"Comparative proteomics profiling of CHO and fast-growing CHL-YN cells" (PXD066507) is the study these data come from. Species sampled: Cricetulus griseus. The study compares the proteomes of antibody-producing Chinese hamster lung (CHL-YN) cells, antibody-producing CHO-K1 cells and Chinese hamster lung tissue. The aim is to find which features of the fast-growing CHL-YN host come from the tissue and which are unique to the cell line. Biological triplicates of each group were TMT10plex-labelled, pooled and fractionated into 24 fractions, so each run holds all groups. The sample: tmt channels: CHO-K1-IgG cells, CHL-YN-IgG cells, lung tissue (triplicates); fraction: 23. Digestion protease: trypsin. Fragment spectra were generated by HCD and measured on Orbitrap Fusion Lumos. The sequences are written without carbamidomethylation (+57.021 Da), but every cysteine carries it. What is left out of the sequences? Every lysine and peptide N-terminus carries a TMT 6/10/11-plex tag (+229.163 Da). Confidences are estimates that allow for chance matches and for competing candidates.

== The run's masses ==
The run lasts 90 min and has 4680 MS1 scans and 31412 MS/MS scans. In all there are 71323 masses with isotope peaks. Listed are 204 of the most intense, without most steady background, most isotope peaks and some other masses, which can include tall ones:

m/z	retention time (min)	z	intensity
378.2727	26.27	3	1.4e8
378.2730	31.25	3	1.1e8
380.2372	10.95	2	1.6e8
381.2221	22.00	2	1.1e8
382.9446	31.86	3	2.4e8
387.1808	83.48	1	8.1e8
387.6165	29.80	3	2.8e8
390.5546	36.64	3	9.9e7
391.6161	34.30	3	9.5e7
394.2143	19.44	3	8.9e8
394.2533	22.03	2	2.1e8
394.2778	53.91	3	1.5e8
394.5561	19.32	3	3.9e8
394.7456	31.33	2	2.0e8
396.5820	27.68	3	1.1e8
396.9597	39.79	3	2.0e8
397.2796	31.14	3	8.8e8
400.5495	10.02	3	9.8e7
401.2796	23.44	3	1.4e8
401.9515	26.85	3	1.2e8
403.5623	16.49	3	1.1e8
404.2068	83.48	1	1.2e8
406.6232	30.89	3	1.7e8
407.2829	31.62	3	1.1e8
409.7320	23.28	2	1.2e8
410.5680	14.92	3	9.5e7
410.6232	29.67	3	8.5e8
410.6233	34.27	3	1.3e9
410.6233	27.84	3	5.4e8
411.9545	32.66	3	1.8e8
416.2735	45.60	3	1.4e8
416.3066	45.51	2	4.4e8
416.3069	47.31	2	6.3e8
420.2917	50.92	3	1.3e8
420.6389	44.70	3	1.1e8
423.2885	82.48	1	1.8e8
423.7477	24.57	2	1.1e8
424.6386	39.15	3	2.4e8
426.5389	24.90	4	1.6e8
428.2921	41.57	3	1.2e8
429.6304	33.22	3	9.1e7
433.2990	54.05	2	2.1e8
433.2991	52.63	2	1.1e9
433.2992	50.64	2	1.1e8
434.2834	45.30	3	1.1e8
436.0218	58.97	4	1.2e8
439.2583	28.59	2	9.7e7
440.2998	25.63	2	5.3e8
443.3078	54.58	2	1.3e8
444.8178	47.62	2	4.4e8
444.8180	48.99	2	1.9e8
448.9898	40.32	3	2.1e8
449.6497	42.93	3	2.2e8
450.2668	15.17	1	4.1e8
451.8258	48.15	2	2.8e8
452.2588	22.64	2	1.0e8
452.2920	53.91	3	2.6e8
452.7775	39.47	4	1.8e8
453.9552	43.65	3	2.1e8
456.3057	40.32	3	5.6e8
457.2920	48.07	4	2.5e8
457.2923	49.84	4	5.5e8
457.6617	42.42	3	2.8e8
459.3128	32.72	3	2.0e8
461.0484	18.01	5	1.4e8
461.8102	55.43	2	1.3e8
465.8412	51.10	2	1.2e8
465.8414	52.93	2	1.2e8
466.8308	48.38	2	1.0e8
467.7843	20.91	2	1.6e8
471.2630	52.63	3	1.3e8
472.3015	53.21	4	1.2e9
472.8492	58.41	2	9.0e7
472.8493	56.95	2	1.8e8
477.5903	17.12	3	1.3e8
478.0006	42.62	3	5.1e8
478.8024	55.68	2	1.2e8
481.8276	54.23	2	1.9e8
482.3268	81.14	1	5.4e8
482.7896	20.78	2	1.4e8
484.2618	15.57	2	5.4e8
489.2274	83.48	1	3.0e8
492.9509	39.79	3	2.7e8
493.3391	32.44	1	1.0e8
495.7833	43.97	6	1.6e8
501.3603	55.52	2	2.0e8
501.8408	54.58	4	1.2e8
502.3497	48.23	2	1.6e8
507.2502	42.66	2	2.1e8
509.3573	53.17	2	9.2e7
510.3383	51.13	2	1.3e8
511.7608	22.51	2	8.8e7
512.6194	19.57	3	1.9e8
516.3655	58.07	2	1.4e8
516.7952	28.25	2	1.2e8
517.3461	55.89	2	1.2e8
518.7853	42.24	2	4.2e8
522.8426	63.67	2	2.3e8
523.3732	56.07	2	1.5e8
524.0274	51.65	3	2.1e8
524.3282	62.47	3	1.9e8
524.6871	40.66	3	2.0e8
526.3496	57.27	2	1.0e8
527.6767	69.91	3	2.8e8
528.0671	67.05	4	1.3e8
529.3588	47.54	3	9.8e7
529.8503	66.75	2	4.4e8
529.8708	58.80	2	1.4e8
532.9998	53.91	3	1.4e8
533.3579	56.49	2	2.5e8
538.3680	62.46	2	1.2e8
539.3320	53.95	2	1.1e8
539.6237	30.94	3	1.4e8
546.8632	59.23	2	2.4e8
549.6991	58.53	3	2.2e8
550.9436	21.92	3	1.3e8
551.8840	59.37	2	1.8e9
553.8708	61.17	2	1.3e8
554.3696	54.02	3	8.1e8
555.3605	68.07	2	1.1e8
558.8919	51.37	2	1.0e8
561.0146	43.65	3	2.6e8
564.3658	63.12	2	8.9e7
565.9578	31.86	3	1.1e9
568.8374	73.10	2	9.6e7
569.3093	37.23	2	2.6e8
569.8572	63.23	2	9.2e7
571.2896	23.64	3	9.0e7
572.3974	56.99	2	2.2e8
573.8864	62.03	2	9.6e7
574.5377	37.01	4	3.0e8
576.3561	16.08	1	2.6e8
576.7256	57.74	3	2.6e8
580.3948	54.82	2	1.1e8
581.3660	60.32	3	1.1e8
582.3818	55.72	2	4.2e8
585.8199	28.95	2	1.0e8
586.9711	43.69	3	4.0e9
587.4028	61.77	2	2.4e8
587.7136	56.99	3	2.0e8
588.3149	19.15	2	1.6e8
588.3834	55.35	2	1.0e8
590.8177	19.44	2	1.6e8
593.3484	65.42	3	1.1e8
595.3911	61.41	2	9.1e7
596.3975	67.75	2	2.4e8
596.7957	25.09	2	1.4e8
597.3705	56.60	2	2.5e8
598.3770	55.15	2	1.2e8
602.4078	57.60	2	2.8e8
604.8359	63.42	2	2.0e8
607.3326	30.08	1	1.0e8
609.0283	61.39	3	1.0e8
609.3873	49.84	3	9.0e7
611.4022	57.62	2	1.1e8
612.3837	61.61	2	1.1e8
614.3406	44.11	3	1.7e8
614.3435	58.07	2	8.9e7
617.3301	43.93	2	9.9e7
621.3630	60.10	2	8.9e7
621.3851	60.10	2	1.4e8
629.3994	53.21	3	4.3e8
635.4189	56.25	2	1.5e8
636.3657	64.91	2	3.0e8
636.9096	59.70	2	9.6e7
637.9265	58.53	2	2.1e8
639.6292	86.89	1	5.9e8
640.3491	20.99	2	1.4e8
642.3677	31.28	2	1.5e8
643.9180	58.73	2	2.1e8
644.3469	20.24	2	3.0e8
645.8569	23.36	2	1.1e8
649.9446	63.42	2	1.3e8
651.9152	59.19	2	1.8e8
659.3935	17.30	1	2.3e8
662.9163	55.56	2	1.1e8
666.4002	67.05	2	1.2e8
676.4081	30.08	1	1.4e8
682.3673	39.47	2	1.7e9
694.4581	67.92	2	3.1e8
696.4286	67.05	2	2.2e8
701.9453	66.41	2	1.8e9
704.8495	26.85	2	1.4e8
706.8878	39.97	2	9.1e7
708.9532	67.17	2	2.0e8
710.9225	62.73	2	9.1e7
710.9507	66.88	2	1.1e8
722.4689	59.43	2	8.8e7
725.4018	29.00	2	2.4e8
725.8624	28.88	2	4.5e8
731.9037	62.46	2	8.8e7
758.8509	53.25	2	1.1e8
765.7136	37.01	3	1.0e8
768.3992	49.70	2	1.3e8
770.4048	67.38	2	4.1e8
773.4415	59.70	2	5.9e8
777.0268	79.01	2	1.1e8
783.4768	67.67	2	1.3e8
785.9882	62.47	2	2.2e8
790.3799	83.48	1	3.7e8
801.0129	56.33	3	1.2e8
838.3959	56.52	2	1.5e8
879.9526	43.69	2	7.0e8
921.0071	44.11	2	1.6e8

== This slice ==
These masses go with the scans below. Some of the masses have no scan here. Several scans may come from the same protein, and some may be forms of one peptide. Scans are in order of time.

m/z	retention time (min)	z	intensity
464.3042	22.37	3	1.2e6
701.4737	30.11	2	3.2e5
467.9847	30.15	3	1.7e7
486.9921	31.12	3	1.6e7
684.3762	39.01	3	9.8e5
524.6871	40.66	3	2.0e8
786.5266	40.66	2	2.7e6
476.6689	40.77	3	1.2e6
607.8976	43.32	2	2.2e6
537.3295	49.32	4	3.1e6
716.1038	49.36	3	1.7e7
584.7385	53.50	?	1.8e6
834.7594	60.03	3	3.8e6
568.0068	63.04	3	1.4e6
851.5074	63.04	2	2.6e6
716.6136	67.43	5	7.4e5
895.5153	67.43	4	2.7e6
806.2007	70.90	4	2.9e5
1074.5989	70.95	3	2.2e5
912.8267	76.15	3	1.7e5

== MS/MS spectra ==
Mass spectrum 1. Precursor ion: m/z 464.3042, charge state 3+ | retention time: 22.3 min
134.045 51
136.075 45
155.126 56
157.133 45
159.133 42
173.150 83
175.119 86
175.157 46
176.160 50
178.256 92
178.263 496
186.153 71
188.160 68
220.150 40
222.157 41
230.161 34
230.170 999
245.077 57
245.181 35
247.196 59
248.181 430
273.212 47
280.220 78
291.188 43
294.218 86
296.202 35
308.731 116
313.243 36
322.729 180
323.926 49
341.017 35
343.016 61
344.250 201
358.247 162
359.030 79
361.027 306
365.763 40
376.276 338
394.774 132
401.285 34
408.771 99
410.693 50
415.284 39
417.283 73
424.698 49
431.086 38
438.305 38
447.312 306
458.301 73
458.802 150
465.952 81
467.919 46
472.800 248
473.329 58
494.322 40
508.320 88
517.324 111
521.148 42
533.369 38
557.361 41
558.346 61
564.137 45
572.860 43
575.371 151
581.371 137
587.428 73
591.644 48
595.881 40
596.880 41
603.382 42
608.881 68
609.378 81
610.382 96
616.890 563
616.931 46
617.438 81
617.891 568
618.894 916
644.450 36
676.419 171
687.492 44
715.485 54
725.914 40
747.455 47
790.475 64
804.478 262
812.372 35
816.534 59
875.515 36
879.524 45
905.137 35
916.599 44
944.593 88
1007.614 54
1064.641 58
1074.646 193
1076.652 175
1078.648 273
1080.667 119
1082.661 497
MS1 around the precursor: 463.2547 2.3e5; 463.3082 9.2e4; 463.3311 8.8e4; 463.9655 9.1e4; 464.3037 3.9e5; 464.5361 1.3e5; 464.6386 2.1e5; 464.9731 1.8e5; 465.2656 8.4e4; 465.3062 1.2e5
Annotated peaks: 376.276 (y1) | 447.312 (y2) | 575.371 (y3) | 676.419 (y4) | 747.455 (y5) | 804.478 (y6) | 587.428 (b1) | 294.218 (b1^2+) | 644.450 (b2) | 322.729 (b2^2+) | 715.485 (b3) | 358.247 (b3^2+) | 816.534 (b4) | 408.771 (b4^2+) | 944.593 (b5) | 472.800 (b5^2+) | 508.320 (b6^2+) | 557.361 (y3-H2O) | 558.346 (y3-NH3) | 687.492 (a3) | 916.599 (a5) | 458.301 (precursor-H2O^3+) | 230.170 (cleaved tag)
First choice: KGATQAK (near certain)
From: Nucleolin (Ncl, A0A8C2QPD9)

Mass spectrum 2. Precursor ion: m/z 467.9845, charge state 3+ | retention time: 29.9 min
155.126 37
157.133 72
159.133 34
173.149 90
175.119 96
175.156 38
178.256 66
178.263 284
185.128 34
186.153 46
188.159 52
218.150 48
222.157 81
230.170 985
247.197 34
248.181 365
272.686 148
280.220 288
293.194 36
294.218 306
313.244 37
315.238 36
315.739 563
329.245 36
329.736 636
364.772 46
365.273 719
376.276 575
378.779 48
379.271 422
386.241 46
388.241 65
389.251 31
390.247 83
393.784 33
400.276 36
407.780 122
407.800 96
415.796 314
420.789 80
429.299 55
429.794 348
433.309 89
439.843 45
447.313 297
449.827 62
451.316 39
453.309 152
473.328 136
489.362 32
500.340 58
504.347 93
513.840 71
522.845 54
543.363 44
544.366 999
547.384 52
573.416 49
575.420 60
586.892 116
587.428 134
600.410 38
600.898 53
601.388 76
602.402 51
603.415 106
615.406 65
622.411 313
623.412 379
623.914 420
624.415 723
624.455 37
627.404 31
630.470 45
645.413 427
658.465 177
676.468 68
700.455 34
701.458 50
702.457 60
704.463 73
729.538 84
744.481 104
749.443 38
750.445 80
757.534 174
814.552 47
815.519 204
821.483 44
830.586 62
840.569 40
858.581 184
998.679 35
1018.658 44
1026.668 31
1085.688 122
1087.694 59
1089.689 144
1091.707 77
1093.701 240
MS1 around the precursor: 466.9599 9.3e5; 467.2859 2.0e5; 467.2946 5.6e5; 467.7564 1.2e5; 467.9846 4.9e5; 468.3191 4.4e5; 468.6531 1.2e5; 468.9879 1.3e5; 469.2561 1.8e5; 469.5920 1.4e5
Annotated peaks: 376.276 (y1) | 447.313 (y2) | 544.366 (y3) | 272.686 (y3^2+) | 645.413 (y4) | 744.481 (y5) | 815.519 (y6) | 587.428 (b1) | 294.218 (b1^2+) | 658.465 (b2) | 329.736 (b2^2+) | 757.534 (b3) | 379.271 (b3^2+) | 858.581 (b4) | 429.794 (b4^2+) | 1026.668 (b6) | 513.840 (b6^2+) | 627.404 (y4-H2O) | 840.569 (b4-H2O) | 420.789 (b4-H2O^2+) | 630.470 (a2) | 729.538 (a3) | 830.586 (a4) | 998.679 (a6) | 230.170 (cleaved tag)
First choice: KAVTPAK (near certain)
From: Nucleolin (Ncl, A0A8C2QPD9)

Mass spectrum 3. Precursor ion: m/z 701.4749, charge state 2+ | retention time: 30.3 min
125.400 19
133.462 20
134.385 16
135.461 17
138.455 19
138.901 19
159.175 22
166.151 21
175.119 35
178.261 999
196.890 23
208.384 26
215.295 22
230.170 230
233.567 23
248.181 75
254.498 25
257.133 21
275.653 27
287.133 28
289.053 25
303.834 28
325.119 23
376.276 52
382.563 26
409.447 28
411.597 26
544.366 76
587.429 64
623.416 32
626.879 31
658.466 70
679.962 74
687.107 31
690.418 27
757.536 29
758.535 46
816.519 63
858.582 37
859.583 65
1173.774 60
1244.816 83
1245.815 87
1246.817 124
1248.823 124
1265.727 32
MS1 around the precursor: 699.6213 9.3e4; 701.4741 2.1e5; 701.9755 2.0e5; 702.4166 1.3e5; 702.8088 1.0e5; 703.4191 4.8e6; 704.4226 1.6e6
Same neutral mass as scan 2, at another charge and at about the same time. The peaks in common include that scan's b1, b2, b3, b4, y1 and y3.
Annotated peaks: 376.276 (y1) | 544.366 (y3) | 587.429 (b1) | 658.466 (b2) | 757.536 (b3) | 858.582 (b4) | 230.170 (cleaved tag)
First choice: KAVTPAK (very likely)
From: Nucleolin (Ncl, A0A8C2QPD9)

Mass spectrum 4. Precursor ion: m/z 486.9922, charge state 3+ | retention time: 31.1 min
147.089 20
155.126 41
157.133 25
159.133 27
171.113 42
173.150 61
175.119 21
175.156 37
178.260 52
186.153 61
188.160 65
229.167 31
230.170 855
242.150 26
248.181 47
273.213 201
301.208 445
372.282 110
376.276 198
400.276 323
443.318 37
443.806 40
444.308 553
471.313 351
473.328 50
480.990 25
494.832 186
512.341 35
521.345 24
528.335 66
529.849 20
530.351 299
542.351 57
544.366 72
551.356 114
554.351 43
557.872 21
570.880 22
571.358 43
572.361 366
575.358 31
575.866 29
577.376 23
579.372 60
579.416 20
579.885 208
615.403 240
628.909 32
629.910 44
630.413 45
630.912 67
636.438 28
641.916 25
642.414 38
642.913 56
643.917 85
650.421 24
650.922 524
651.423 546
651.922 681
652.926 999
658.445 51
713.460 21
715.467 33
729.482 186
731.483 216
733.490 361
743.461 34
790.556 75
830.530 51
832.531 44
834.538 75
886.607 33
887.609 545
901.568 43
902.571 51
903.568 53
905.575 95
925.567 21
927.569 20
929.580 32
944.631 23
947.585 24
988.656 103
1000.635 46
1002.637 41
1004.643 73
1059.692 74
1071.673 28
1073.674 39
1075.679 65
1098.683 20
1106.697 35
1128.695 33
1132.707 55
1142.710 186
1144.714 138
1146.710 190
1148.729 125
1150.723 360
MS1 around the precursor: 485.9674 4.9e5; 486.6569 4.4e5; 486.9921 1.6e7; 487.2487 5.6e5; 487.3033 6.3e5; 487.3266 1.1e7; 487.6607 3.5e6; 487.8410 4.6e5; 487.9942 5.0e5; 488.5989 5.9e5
Annotated peaks: 376.276 (y1) | 790.556 (y3) | 887.609 (y4) | 444.308 (y4^2+) | 988.656 (y5) | 494.832 (y5^2+) | 1059.692 (y6) | 530.351 (y6^2+) | 579.885 (y7^2+) | 301.208 (b1) | 400.276 (b2) | 471.313 (b3) | 572.361 (b4) | 542.351 (b7^2+) | 521.345 (y6-H2O^2+) | 570.880 (y7-H2O^2+) | 554.351 (b4-H2O) | 273.213 (a1) | 372.282 (a2) | 443.318 (a3) | 544.366 (a4) | 480.990 (precursor-H2O^3+) | 512.341 (int(PGK)) | 230.170 (cleaved tag)
First choice: AVATPGKK (near certain)
From: Nucleolin (Ncl, A0A8C2QPD9)

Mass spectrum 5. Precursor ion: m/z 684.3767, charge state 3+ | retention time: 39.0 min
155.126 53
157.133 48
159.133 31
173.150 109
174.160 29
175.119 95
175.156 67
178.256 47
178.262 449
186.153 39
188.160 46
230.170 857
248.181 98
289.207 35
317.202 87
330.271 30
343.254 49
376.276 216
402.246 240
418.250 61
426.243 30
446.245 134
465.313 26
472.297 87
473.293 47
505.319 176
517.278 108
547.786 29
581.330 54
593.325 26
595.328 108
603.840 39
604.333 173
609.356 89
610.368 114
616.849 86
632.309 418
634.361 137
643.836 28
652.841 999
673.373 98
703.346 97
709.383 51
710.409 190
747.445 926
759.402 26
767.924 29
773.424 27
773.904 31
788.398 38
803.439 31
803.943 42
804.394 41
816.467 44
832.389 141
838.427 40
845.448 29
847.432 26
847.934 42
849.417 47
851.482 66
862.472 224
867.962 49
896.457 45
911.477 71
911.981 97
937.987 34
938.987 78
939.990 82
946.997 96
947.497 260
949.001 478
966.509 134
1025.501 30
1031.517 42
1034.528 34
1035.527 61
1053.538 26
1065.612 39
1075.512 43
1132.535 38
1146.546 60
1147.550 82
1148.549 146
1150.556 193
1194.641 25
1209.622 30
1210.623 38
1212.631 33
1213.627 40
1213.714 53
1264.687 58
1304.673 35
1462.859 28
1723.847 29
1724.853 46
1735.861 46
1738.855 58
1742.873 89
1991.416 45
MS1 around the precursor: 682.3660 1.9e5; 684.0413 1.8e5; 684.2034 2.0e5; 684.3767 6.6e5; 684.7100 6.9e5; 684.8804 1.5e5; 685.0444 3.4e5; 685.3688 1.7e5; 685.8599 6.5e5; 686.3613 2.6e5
Annotated peaks: 376.276 (y1) | 505.319 (y2) | 634.361 (y3) | 747.445 (y4) | 862.472 (y5) | 610.368 (y6^2+) | 710.409 (y8^2+) | 767.924 (y9^2+) | 803.439 (y10^2+) | 867.962 (y11^2+) | 317.202 (b1) | 446.245 (b2) | 517.278 (b3) | 632.309 (b4) | 703.346 (b5) | 832.389 (b6) | 595.328 (b7^2+) | 1304.673 (b8) | 652.841 (b8^2+) | 709.383 (b9^2+) | 773.904 (b10^2+) | 838.427 (b11^2+) | 845.448 (y5-NH3) | 759.402 (y9-NH3^2+) | 643.836 (b8-H2O^2+) | 289.207 (a1) | 418.250 (a2) | 804.394 (a6) | 473.293 (int(KN(+0.98))) | 673.373 (int(DAEK)) | 230.170 (cleaved tag) | 803.943 (y10^2+ iso1)
First choice: SEADAEKN(+0.98)LEEK (near certain)
From: Nucleolin (Ncl, A0A8C2QPD9)

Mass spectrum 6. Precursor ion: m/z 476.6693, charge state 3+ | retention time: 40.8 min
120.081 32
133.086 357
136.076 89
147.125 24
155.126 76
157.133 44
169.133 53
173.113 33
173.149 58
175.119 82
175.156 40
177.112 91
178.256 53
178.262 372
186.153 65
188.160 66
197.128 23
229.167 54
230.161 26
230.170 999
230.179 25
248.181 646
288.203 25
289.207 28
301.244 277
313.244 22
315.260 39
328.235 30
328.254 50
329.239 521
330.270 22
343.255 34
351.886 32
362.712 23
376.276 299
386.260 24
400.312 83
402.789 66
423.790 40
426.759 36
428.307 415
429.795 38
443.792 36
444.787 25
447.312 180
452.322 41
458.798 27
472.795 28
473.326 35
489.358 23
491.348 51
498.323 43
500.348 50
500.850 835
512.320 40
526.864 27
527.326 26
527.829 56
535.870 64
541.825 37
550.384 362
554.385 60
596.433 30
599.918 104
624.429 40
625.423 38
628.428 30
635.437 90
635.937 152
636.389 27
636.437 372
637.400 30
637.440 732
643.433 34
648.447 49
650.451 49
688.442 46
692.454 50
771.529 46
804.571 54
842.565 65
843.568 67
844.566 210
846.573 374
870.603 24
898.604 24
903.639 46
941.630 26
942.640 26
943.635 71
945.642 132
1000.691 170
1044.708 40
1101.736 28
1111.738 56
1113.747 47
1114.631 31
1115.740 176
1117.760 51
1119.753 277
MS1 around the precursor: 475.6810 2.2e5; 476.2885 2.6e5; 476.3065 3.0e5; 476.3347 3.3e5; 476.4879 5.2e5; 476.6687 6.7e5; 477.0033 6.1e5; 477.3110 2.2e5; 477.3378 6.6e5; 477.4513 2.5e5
Annotated peaks: 376.276 (y1) | 447.312 (y2) | 804.571 (y3) | 402.789 (y3^2+) | 903.639 (y4) | 452.322 (y4^2+) | 1000.691 (y5) | 500.850 (y5^2+) | 550.384 (y6^2+) | 329.239 (b1) | 428.307 (b2) | 624.429 (b4) | 491.348 (b5^2+) | 526.864 (b6^2+) | 301.244 (a1) | 400.312 (a2) | 596.433 (a4) | 554.385 (int(PVK)) | 625.423 (int(PVKA)) | 230.170 (cleaved tag)
First choice: VVPVKAK (near certain)
From: Nucleolin (Ncl, A0A8C2QPD9)

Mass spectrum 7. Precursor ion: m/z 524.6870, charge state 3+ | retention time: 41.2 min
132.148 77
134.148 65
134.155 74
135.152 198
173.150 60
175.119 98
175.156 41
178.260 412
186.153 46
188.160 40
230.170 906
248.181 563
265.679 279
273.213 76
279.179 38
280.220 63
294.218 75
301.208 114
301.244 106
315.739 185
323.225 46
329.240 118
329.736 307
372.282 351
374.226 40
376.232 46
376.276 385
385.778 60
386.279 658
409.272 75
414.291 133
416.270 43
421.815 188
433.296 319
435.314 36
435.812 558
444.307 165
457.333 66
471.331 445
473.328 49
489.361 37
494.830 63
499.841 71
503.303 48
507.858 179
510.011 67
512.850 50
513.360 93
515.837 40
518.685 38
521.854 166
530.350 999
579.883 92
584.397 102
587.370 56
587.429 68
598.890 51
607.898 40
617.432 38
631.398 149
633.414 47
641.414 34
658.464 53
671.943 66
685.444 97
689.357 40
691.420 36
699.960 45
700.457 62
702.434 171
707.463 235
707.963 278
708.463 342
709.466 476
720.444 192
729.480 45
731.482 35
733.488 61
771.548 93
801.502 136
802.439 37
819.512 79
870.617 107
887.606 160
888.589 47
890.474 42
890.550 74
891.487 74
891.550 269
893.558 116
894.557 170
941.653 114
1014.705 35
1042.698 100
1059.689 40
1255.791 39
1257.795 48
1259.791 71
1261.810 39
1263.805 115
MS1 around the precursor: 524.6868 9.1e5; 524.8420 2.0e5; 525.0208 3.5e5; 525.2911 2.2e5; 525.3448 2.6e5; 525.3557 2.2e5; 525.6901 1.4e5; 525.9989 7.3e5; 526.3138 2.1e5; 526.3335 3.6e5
Annotated peaks: 376.276 (y1) | 887.606 (y4) | 444.307 (y4^2+) | 494.830 (y5^2+) | 1059.689 (y6) | 530.350 (y6^2+) | 579.883 (y7^2+) | 301.208 (b1) | 414.291 (b2) | 513.360 (b3) | 584.397 (b4) | 685.444 (b5) | 598.890 (b8^2+) | 273.213 (a1) | 518.685 (precursor-H2O^3+) | 230.170 (cleaved tag)
First choice: ALVATPGKK (very likely)
From: Nucleolin (Ncl, A0A8C2QPD9)

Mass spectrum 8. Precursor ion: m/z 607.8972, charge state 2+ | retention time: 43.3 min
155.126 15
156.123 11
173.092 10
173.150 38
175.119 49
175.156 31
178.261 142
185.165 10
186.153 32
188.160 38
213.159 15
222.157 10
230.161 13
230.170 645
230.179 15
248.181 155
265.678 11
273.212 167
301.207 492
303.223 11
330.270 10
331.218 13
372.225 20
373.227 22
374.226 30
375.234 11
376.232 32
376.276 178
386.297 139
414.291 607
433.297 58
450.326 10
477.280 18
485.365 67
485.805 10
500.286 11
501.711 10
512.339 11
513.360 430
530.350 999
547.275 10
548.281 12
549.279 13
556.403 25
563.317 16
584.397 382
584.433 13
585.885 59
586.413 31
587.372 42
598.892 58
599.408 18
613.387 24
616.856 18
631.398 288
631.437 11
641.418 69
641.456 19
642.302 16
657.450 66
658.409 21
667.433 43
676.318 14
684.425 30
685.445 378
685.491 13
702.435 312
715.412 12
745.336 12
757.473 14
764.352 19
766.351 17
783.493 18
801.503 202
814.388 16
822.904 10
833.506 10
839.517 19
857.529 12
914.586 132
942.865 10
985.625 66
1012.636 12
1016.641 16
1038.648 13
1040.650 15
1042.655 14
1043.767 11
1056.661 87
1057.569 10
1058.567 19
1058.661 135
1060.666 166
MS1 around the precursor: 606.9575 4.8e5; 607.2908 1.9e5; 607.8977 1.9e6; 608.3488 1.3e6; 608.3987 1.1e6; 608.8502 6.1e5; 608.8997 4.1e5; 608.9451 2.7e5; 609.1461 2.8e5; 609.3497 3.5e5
Against scan 7, the neutral mass is about 357.26 Da lighter. Recurring here: that scan's b1, b2, b3, b4, b5 and y1. Shifted by that mass: scan 7's y4 to 530.350 (y3 here), y6 to 702.435 (y5 here).
Annotated peaks: 376.276 (y1) | 433.297 (y2) | 530.350 (y3) | 631.398 (y4) | 702.435 (y5) | 801.503 (y6) | 914.586 (y7) | 301.207 (b1) | 414.291 (b2) | 513.360 (b3) | 584.397 (b4) | 685.445 (b5) | 839.517 (b7) | 512.339 (y3-H2O) | 613.387 (y4-H2O) | 684.425 (y5-H2O) | 783.493 (y6-H2O) | 667.433 (b5-H2O) | 273.212 (a1) | 386.297 (a2) | 485.365 (a3) | 556.403 (a4) | 657.450 (a5) | 598.892 (precursor-H2O^2+) | 173.092 (int(AT)) | 185.165 (int(LV-CO)) | 213.159 (int(LV)) | 230.170 (cleaved tag)
First choice: ALVATPGK (near certain)
From: Nucleolin (Ncl, A0A8C2QPD9)

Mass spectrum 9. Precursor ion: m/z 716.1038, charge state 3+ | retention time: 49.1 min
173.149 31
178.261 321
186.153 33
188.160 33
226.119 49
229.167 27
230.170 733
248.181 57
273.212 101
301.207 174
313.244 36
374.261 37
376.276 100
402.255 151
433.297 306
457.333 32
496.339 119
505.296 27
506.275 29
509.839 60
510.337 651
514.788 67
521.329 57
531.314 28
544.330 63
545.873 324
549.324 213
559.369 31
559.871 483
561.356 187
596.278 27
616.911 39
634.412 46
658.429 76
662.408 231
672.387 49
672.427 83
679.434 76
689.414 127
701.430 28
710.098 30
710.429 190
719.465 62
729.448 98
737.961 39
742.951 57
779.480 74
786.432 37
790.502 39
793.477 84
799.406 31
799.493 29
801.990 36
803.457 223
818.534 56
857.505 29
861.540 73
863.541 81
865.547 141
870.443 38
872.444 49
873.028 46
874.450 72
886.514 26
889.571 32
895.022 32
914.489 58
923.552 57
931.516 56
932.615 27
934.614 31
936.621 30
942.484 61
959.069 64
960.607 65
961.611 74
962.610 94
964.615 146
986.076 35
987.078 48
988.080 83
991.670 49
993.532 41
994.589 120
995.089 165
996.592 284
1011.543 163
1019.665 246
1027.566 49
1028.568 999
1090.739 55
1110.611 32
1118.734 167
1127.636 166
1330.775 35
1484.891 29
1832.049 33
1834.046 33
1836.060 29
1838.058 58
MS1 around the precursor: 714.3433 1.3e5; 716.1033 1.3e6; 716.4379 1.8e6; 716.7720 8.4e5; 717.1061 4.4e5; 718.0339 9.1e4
Annotated peaks: 376.276 (y1) | 433.297 (y2) | 561.356 (y3) | 689.414 (y4) | 803.457 (y5) | 931.516 (y6) | 1028.568 (y7) | 514.788 (y7^2+) | 1127.636 (y8) | 1484.891 (y9) | 742.951 (y9^2+) | 799.493 (y10^2+) | 873.028 (y11^2+) | 923.552 (y12^2+) | 301.207 (b1) | 402.255 (b2) | 549.324 (b3) | 662.408 (b4) | 1019.665 (b5) | 510.337 (b5^2+) | 1118.734 (b6) | 559.871 (b6^2+) | 672.427 (b8^2+) | 729.448 (b9^2+) | 793.477 (b10^2+) | 857.505 (b11^2+) | 544.330 (y3-NH3) | 672.387 (y4-NH3) | 786.432 (y5-NH3) | 914.489 (y6-NH3) | 1011.543 (y7-NH3) | 506.275 (y7-NH3^2+) | 1110.611 (y8-NH3) | 531.314 (b3-H2O) | 273.212 (a1) | 374.261 (a2) | 521.329 (a3) | 634.412 (a4) | 991.670 (a5) | 1090.739 (a6) | 710.098 (precursor-H2O^3+) | 710.429 (precursor-NH3^3+) | 226.119 (int(PQ)) | 457.333 (int(KV)) | 596.278 (int(PQNQQ)) | 719.465 (int(TFIK)) | 230.170 (cleaved tag)
First choice: ATFIKVPQNQQGK (near certain)
From: Nucleolin (Ncl, A0A8C2QPD9)

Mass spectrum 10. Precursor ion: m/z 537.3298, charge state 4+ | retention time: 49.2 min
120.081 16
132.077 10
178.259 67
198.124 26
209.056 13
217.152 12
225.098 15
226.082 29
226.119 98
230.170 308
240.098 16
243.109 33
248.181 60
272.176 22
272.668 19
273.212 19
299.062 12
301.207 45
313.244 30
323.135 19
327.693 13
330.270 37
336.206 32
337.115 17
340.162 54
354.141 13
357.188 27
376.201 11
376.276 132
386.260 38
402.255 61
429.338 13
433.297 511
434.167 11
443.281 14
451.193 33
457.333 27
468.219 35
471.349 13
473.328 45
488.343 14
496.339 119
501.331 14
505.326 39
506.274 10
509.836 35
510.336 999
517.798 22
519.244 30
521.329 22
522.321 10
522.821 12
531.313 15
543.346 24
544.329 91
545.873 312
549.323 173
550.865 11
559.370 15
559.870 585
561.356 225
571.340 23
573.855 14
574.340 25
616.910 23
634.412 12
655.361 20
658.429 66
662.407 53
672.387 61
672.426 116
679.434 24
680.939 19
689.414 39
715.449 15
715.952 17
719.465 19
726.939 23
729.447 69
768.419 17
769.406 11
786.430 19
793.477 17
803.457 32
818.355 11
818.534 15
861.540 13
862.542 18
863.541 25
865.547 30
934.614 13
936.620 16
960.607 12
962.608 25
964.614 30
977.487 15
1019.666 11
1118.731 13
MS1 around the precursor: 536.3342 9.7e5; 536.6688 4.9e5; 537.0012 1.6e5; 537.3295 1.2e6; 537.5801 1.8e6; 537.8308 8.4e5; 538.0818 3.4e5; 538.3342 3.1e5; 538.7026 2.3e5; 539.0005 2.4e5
The same neutral mass as scan 9, at another charge and at about the same time. The peaks in common include scan 9's b8^2+, b9^2+, b10^2+, y1, y2, y3, y4 and y5.
Annotated peaks: 376.276 (y1) | 433.297 (y2) | 217.152 (y2^2+) | 561.356 (y3) | 689.414 (y4) | 803.457 (y5) | 301.207 (b1) | 402.255 (b2) | 549.323 (b3) | 662.407 (b4) | 1019.666 (b5) | 510.336 (b5^2+) | 1118.731 (b6) | 559.870 (b6^2+) | 672.426 (b8^2+) | 729.447 (b9^2+) | 793.477 (b10^2+) | 543.346 (y3-H2O) | 544.329 (y3-NH3) | 272.668 (y3-NH3^2+) | 672.387 (y4-NH3) | 786.430 (y5-NH3) | 506.274 (y7-NH3^2+) | 531.313 (b3-H2O) | 501.331 (b5-H2O^2+) | 550.865 (b6-H2O^2+) | 273.212 (a1) | 521.329 (a3) | 634.412 (a4) | 198.124 (int(PQ-CO)) | 226.119 (int(PQ)) | 243.109 (int(QN)) | 340.162 (int(PQN)) | 429.338 (int(KV-CO)) | 457.333 (int(KV)) | 468.219 (int(PQNQ)) | 471.349 (int(IK)) | 719.465 (int(TFIK)) | 120.081 (immonium F) | 230.170 (cleaved tag)
First choice: ATFIKVPQNQQGK (near certain)
From: Nucleolin (Ncl, A0A8C2QPD9)

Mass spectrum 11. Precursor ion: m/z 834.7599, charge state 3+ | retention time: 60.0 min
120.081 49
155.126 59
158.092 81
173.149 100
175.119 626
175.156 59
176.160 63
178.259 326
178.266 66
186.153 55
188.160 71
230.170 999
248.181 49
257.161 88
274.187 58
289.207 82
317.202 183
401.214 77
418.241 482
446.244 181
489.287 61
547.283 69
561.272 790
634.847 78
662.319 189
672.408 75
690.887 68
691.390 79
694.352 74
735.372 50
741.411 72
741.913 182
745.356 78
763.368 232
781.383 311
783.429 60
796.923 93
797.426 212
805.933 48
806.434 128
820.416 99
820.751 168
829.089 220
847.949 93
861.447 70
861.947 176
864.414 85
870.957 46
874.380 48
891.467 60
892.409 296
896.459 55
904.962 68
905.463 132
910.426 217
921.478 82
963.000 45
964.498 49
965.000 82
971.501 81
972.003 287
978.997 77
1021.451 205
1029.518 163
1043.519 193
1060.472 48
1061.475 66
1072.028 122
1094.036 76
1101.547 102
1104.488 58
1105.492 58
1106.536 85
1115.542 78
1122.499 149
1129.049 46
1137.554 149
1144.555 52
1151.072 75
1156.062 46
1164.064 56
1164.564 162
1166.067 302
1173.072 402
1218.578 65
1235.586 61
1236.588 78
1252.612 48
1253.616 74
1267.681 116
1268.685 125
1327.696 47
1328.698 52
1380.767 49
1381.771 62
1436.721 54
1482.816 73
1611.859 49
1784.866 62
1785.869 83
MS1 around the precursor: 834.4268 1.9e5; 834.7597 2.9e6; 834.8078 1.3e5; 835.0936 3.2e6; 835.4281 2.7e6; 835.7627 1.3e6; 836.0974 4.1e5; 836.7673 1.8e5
Annotated peaks: 175.119 (y1) | 274.187 (y2) | 418.241 (y4) | 547.283 (y5) | 694.352 (y6) | 781.383 (y7) | 910.426 (y8) | 1267.681 (y9) | 1380.767 (y10) | 690.887 (y10^2+) | 741.411 (y11^2+) | 805.933 (y12^2+) | 971.501 (y15^2+) | 317.202 (b1) | 446.244 (b2) | 561.272 (b3) | 662.319 (b4) | 763.368 (b5) | 892.409 (b6) | 1021.451 (b7) | 1122.499 (b8) | 1235.586 (b9) | 796.923 (b10^2+) | 861.447 (b11^2+) | 904.962 (b12^2+) | 158.092 (y1-NH3) | 257.161 (y2-NH3) | 401.214 (y4-NH3) | 797.426 (y12-NH3^2+) | 861.947 (y13-NH3^2+) | 745.356 (b5-H2O) | 1104.488 (b8-H2O) | 1106.536 (b16-NH3^2+) | 1156.062 (b17-NH3^2+) | 289.207 (a1) | 735.372 (a5) | 864.414 (a6) | 829.089 (precursor-NH3^3+) | 120.081 (immonium F) | 230.170 (cleaved tag) | 691.390 (y10^2+ iso1) | 905.463 (b12^2+ iso1) | 1105.492 (b8-H2O iso1) | 1236.588 (b9 iso1) | 1268.685 (y9 iso1) | 1381.771 (y10 iso1)
First choice: SEDTTEETLKESFEGSVR (near certain)
From: Nucleolin (Ncl, A0A8C2QPD9)

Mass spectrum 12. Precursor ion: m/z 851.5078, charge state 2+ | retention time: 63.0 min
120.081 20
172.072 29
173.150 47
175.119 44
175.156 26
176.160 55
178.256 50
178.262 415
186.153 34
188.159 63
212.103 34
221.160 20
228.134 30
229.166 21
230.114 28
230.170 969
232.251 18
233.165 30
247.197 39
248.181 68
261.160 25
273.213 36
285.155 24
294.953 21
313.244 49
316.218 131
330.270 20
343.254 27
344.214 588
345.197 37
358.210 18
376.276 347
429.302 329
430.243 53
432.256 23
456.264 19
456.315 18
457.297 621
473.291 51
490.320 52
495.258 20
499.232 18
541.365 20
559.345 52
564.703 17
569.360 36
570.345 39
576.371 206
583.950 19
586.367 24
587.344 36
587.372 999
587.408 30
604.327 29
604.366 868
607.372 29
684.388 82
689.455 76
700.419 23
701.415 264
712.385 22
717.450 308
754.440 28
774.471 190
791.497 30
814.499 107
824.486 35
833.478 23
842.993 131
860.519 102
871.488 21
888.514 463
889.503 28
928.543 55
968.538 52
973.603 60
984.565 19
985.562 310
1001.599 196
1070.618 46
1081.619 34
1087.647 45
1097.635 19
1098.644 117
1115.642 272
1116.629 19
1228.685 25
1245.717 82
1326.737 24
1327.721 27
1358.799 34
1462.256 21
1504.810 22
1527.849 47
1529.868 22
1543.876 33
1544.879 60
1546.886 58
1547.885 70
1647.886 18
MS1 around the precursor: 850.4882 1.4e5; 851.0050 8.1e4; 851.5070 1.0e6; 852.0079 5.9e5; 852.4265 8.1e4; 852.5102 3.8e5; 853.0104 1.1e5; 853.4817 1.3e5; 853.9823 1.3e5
Annotated peaks: 376.276 (y1) | 490.320 (y2) | 587.372 (y3) | 701.415 (y4) | 814.499 (y5) | 928.543 (y6) | 985.562 (y7) | 1098.644 (y8) | 1245.717 (y9) | 1358.799 (y10) | 344.214 (b1) | 457.297 (b2) | 604.366 (b3) | 717.450 (b4) | 774.471 (b5) | 888.514 (b6) | 1001.599 (b7) | 1115.642 (b8) | 1326.737 (b10) | 473.291 (y2-NH3) | 569.360 (y3-H2O) | 570.345 (y3-NH3) | 684.388 (y4-NH3) | 456.264 (y6-NH3^2+) | 968.538 (y7-NH3) | 1081.619 (y8-NH3) | 1228.685 (y9-NH3) | 587.344 (b3-NH3) | 700.419 (b4-NH3) | 871.488 (b6-NH3) | 984.565 (b7-NH3) | 1097.635 (b8-H2O) | 316.218 (a1) | 429.302 (a2) | 576.371 (a3) | 689.455 (a4) | 860.519 (a6) | 973.603 (a7) | 1087.647 (a8) | 842.993 (precursor-NH3^2+) | 172.072 (int(GN)) | 212.103 (int(NP)) | 228.134 (int(NL)) | 233.165 (int(LF-CO)) | 261.160 (int(LF)) | 285.155 (int(IGN)) | 120.081 (immonium F) | 230.170 (cleaved tag)
First choice: NLFIGNLNPNK (near certain)
From: Nucleolin (Ncl, A0A8C2QPD9)

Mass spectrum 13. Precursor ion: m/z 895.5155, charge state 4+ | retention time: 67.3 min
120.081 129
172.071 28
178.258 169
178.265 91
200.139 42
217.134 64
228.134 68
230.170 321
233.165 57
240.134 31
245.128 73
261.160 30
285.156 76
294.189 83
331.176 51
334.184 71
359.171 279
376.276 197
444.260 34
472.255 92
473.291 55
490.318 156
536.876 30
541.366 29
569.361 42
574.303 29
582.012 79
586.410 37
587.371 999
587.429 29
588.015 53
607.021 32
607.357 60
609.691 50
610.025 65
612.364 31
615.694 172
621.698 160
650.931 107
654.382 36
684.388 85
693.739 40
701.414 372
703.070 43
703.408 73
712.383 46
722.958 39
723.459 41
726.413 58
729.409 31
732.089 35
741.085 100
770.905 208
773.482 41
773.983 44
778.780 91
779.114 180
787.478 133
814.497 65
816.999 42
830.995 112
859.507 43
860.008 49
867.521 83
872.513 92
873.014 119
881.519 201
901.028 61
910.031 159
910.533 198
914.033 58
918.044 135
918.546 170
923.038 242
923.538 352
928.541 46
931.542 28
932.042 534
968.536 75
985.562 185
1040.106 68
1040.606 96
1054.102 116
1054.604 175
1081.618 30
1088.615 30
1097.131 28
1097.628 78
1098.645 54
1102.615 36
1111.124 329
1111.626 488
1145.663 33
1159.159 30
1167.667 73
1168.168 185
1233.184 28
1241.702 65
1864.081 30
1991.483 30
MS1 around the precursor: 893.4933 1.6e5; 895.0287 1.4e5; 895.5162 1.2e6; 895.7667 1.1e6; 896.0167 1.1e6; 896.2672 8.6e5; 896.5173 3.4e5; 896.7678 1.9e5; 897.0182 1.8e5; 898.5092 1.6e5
Relative to scan 12, this peptide measures about 1877.03 Da heavier. Shared peaks include that scan's y1, y2, y3, y4, y5, y6, y7 and y8.
Annotated peaks: 376.276 (y1) | 490.318 (y2) | 587.371 (y3) | 294.189 (y3^2+) | 701.414 (y4) | 814.497 (y5) | 928.541 (y6) | 985.562 (y7) | 1098.645 (y8) | 587.429 (b1) | 536.876 (b3^2+) | 586.410 (b4^2+) | 650.931 (b5^2+) | 722.958 (b7^2+) | 787.478 (b8^2+) | 830.995 (b9^2+) | 881.519 (b10^2+) | 588.015 (b10^3+) | 932.042 (b11^2+) | 621.698 (b11^3+) | 1054.102 (b13^2+) | 703.070 (b13^3+) | 1111.124 (b14^2+) | 741.085 (b14^3+) | 1167.667 (b15^2+) | 778.780 (b15^3+) | 473.291 (y2-NH3) | 569.361 (y3-H2O) | 684.388 (y4-NH3) | 968.536 (y7-NH3) | 1081.618 (y8-NH3) | 872.513 (b10-H2O^2+) | 923.038 (b11-H2O^2+) | 1102.615 (b14-NH3^2+) | 1159.159 (b15-NH3^2+) | 172.071 (int(GN)) | 200.139 (int(NL-CO)) | 217.134 (int(PF-CO)) | 228.134 (int(NL)) | 233.165 (int(LF-CO)) | 245.128 (int(PF)) | 261.160 (int(LF)) | 285.156 (int(IGN)) | 359.171 (int(PFN)) | 472.255 (int(PFNL)) | 120.081 (immonium F) | 230.170 (cleaved tag) | 703.408 (b13^3+ iso1) | 723.459 (b7^2+ iso1) | 779.114 (b15^3+ iso1) | 873.014 (b10-H2O^2+ iso1) | 923.538 (b11-H2O^2+ iso1) | 1054.604 (b13^2+ iso1) | 1111.626 (b14^2+ iso1) | 1168.168 (b15^2+ iso1)
First choice: KQKVEGSESTTPFNLFIGNLNPNK (near certain)
From: Nucleolin (Ncl, A0A8C2QPD9)

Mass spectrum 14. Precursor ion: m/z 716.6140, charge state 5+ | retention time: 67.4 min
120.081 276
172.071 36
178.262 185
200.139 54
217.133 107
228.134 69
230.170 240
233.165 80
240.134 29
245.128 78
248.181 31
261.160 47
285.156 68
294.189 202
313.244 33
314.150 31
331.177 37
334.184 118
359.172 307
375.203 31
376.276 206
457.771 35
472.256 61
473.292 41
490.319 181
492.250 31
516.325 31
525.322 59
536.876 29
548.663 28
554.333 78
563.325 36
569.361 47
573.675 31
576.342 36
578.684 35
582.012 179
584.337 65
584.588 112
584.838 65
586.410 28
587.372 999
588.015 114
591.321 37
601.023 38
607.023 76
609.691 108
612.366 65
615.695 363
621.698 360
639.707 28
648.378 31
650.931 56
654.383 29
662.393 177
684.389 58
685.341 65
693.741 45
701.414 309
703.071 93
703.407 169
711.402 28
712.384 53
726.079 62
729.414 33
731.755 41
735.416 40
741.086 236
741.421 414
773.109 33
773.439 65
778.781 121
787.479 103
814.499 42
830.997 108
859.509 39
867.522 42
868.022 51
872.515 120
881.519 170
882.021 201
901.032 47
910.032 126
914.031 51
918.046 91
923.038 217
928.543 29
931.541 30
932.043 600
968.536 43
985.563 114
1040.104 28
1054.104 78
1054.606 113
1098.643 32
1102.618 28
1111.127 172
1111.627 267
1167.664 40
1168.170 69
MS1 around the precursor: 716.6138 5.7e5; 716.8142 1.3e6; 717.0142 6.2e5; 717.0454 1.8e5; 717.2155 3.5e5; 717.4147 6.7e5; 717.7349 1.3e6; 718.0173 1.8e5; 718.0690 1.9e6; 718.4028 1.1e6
The same neutral mass as scan 13, at another charge and at about the same time. Shared peaks include that scan's y2, y3, y3^2+, y4, y5, y6, y7 and y8.
Annotated peaks: 376.276 (y1) | 490.319 (y2) | 587.372 (y3) | 294.189 (y3^2+) | 701.414 (y4) | 814.499 (y5) | 928.543 (y6) | 985.563 (y7) | 1098.643 (y8) | 536.876 (b3^2+) | 586.410 (b4^2+) | 650.931 (b5^2+) | 787.479 (b8^2+) | 525.322 (b8^3+) | 830.997 (b9^2+) | 554.333 (b9^3+) | 881.519 (b10^2+) | 588.015 (b10^3+) | 932.043 (b11^2+) | 621.698 (b11^3+) | 1054.104 (b13^2+) | 703.071 (b13^3+) | 1111.127 (b14^2+) | 741.086 (b14^3+) | 1167.664 (b15^2+) | 778.781 (b15^3+) | 473.292 (y2-NH3) | 569.361 (y3-H2O) | 684.389 (y4-NH3) | 968.536 (y7-NH3) | 872.515 (b10-H2O^2+) | 923.038 (b11-H2O^2+) | 1102.618 (b14-NH3^2+) | 172.071 (int(GN)) | 200.139 (int(NL-CO)) | 217.133 (int(PF-CO)) | 228.134 (int(NL)) | 233.165 (int(LF-CO)) | 245.128 (int(PF)) | 261.160 (int(LF)) | 285.156 (int(IGN)) | 359.172 (int(PFN)) | 375.203 (int(FNL)) | 472.256 (int(PFNL)) | 120.081 (immonium F) | 230.170 (cleaved tag) | 703.407 (b13^3+ iso1) | 741.421 (b14^3+ iso1) | 882.021 (b10^2+ iso1) | 1054.606 (b13^2+ iso1) | 1111.627 (b14^2+ iso1) | 1168.170 (b15^2+ iso1)
First choice: KQKVEGSESTTPFNLFIGNLNPNK (near certain)
From: Nucleolin (Ncl, A0A8C2QPD9)

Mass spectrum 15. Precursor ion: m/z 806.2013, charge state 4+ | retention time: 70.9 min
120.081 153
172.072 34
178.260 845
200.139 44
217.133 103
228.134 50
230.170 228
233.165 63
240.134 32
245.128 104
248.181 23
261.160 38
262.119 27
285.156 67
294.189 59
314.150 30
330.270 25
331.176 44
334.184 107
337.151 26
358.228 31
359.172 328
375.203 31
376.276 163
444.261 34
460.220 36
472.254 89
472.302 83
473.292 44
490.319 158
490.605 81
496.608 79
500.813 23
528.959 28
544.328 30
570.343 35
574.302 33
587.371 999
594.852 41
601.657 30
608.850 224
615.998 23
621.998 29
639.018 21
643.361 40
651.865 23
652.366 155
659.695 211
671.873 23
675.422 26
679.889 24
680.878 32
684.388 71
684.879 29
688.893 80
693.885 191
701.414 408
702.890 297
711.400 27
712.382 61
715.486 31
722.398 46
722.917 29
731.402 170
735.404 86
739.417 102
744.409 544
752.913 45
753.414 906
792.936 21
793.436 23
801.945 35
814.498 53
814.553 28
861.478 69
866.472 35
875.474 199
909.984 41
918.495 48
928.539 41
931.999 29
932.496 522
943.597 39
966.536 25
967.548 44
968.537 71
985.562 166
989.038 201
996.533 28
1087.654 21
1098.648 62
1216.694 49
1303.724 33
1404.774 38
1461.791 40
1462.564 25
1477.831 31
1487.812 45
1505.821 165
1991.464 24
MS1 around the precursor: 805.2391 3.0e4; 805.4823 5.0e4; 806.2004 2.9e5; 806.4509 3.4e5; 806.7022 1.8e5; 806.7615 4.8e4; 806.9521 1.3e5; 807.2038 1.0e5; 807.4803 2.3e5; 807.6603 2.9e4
Against scan 13, the neutral mass is about 357.26 Da lighter. Shared peaks include scan 13's y2, y3, y3^2+, y4, y5, y6, y7 and y8. Shifted by that mass, divided by the ion's charge: that scan's b5^2+ to 472.302 (b4^2+ here), b7^2+ to 544.328 (b6^2+ here), b8^2+ to 608.850 (b7^2+ here), b9^2+ to 652.366 (b8^2+ here), b10^2+ to 702.890 (b9^2+ here).
Annotated peaks: 376.276 (y1) | 490.319 (y2) | 587.371 (y3) | 294.189 (y3^2+) | 701.414 (y4) | 814.498 (y5) | 928.539 (y6) | 985.562 (y7) | 1098.648 (y8) | 358.228 (b1) | 715.486 (b2) | 814.553 (b3) | 943.597 (b4) | 472.302 (b4^2+) | 500.813 (b5^2+) | 1087.654 (b6) | 544.328 (b6^2+) | 1216.694 (b7) | 608.850 (b7^2+) | 1303.724 (b8) | 652.366 (b8^2+) | 1404.774 (b9) | 702.890 (b9^2+) | 1505.821 (b10) | 753.414 (b10^2+) | 801.945 (b11^2+) | 875.474 (b12^2+) | 932.496 (b13^2+) | 989.038 (b14^2+) | 473.292 (y2-NH3) | 570.343 (y3-NH3) | 684.388 (y4-NH3) | 968.537 (y7-NH3) | 643.361 (b8-H2O^2+) | 693.885 (b9-H2O^2+) | 1487.812 (b10-H2O) | 744.409 (b10-H2O^2+) | 792.936 (b11-H2O^2+) | 866.472 (b12-H2O^2+) | 1477.831 (a10) | 172.072 (int(GN)) | 200.139 (int(NL-CO)) | 217.133 (int(PF-CO)) | 228.134 (int(NL)) | 233.165 (int(LF-CO)) | 245.128 (int(PF)) | 261.160 (int(LF)) | 262.119 (int(FN)) | 285.156 (int(IGN)) | 359.172 (int(PFN)) | 375.203 (int(FNL)) | 460.220 (int(TPFN)) | 472.254 (int(PFNL)) | 120.081 (immonium F) | 230.170 (cleaved tag) | 793.436 (b11-H2O^2+ iso1)
First choice: QKVEGSESTTPFNLFIGNLNPNK (near certain)
From: Nucleolin (Ncl, A0A8C2QPD9)

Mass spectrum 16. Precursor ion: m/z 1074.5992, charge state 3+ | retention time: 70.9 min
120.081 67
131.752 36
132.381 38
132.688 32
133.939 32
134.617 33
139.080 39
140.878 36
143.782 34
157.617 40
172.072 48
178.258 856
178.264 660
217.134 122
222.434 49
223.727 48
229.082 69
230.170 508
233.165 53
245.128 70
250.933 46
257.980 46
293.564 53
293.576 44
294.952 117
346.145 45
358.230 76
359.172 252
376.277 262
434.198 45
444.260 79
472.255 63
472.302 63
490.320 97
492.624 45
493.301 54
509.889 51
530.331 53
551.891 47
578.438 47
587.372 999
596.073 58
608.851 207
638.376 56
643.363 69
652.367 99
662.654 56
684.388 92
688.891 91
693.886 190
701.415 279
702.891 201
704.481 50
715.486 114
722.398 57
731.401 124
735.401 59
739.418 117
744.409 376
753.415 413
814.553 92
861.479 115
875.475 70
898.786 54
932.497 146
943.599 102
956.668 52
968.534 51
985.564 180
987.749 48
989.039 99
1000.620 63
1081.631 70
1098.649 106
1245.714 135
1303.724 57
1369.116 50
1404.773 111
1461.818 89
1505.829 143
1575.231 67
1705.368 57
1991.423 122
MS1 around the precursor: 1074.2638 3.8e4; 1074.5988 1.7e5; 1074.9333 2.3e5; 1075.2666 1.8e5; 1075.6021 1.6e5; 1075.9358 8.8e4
The same neutral mass as scan 15, in a different charge state and at about the same time. The peaks in common include that scan's b13^2+, b14^2+, y1, y2, y3, y4, y7 and y8.
Annotated peaks: 376.277 (y1) | 490.320 (y2) | 587.372 (y3) | 701.415 (y4) | 985.564 (y7) | 1098.649 (y8) | 1245.714 (y9) | 358.230 (b1) | 715.486 (b2) | 814.553 (b3) | 943.599 (b4) | 472.302 (b4^2+) | 1000.620 (b5) | 608.851 (b7^2+) | 1303.724 (b8) | 652.367 (b8^2+) | 1404.773 (b9) | 702.891 (b9^2+) | 1505.829 (b10) | 753.415 (b10^2+) | 875.475 (b12^2+) | 932.497 (b13^2+) | 989.039 (b14^2+) | 684.388 (y4-NH3) | 968.534 (y7-NH3) | 643.363 (b8-H2O^2+) | 693.886 (b9-H2O^2+) | 744.409 (b10-H2O^2+) | 172.072 (int(GN)) | 217.134 (int(PF-CO)) | 245.128 (int(PF)) | 359.172 (int(PFN)) | 472.255 (int(PFNL)) | 120.081 (immonium F) | 230.170 (cleaved tag)
First choice: QKVEGSESTTPFNLFIGNLNPNK (near certain)
From: Nucleolin (Ncl, A0A8C2QPD9)

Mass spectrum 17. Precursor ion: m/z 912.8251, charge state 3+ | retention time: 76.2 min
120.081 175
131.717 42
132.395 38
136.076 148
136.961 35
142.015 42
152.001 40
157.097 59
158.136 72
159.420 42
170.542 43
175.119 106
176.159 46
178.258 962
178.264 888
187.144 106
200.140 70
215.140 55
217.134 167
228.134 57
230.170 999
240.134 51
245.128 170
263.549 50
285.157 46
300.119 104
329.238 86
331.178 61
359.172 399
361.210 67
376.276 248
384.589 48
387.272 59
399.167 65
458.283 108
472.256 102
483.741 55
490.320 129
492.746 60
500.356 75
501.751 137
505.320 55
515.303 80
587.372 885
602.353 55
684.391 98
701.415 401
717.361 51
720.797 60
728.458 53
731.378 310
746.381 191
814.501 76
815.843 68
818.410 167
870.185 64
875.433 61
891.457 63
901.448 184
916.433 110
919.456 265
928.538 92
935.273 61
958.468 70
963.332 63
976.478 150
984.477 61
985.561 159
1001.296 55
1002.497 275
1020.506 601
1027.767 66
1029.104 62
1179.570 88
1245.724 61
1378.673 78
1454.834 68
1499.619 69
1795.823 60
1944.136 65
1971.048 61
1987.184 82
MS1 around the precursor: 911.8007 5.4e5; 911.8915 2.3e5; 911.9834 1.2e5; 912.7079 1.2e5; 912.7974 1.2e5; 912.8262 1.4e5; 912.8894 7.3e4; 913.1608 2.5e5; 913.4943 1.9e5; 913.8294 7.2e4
Relative to scan 16, this peptide measures about 485.32 Da lighter. Shared peaks include scan 16's y1, y2, y3, y4, y7 and y9. Shifted by that mass: scan 16's b3 to 329.238 (b1 here), b4 to 458.283 (b2 here), b5 to 515.303 (b3 here), b8 to 818.410 (b6 here), b9 to 919.456 (b7 here).
Annotated peaks: 376.276 (y1) | 490.320 (y2) | 587.372 (y3) | 701.415 (y4) | 814.501 (y5) | 928.538 (y6) | 985.561 (y7) | 1245.724 (y9) | 329.238 (b1) | 458.283 (b2) | 515.303 (b3) | 731.378 (b5) | 818.410 (b6) | 919.456 (b7) | 1020.506 (b8) | 1378.673 (b11) | 684.391 (y4-NH3) | 901.448 (b7-H2O) | 1002.497 (b8-H2O) | 891.457 (a7) | 285.157 (int(IGN)) | 359.172 (int(PFN)) | 472.256 (int(PFNL)) | 120.081 (immonium F) | 230.170 (cleaved tag)
First choice: VEGSESTTPFNLFIGNLNPNK (near certain)
From: Nucleolin (Ncl, A0A8C2QPD9)

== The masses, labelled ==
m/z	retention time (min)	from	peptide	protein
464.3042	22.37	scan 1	KGATQAK	Ncl
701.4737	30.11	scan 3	KAVTPAK	Ncl
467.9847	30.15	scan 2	KAVTPAK	Ncl
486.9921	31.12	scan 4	AVATPGKK	Ncl
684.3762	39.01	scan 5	SEADAEKN(+0.98)LEEK	Ncl
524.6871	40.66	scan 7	ALVATPGKK	Ncl
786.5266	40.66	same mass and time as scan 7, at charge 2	ALVATPGKK	Ncl
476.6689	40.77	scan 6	VVPVKAK	Ncl
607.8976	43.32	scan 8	ALVATPGK	Ncl
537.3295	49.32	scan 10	ATFIKVPQNQQGK	Ncl
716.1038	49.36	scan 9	ATFIKVPQNQQGK	Ncl
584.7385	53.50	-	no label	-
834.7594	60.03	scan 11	SEDTTEETLKESFEGSVR	Ncl
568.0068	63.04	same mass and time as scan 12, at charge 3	NLFIGNLNPNK	Ncl
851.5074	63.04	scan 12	NLFIGNLNPNK	Ncl
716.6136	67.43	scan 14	KQKVEGSESTTPFNLFIGNLNPNK	Ncl
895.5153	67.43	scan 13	KQKVEGSESTTPFNLFIGNLNPNK	Ncl
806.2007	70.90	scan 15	QKVEGSESTTPFNLFIGNLNPNK	Ncl
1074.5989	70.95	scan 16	QKVEGSESTTPFNLFIGNLNPNK	Ncl
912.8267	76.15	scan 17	VEGSESTTPFNLFIGNLNPNK	Ncl

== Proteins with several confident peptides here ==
- Scans 1, 2, 3, 4, 5, 6, 7, 8, 9, 10, 11, 12, 13, 14, 15, 16 and 17: 13 peptides of Nucleolin (Ncl, A0A8C2QPD9). These scans cover residues 96-125, 231-237, 297-320, 440-451, 510-522 and 581-598 of its 715 residues.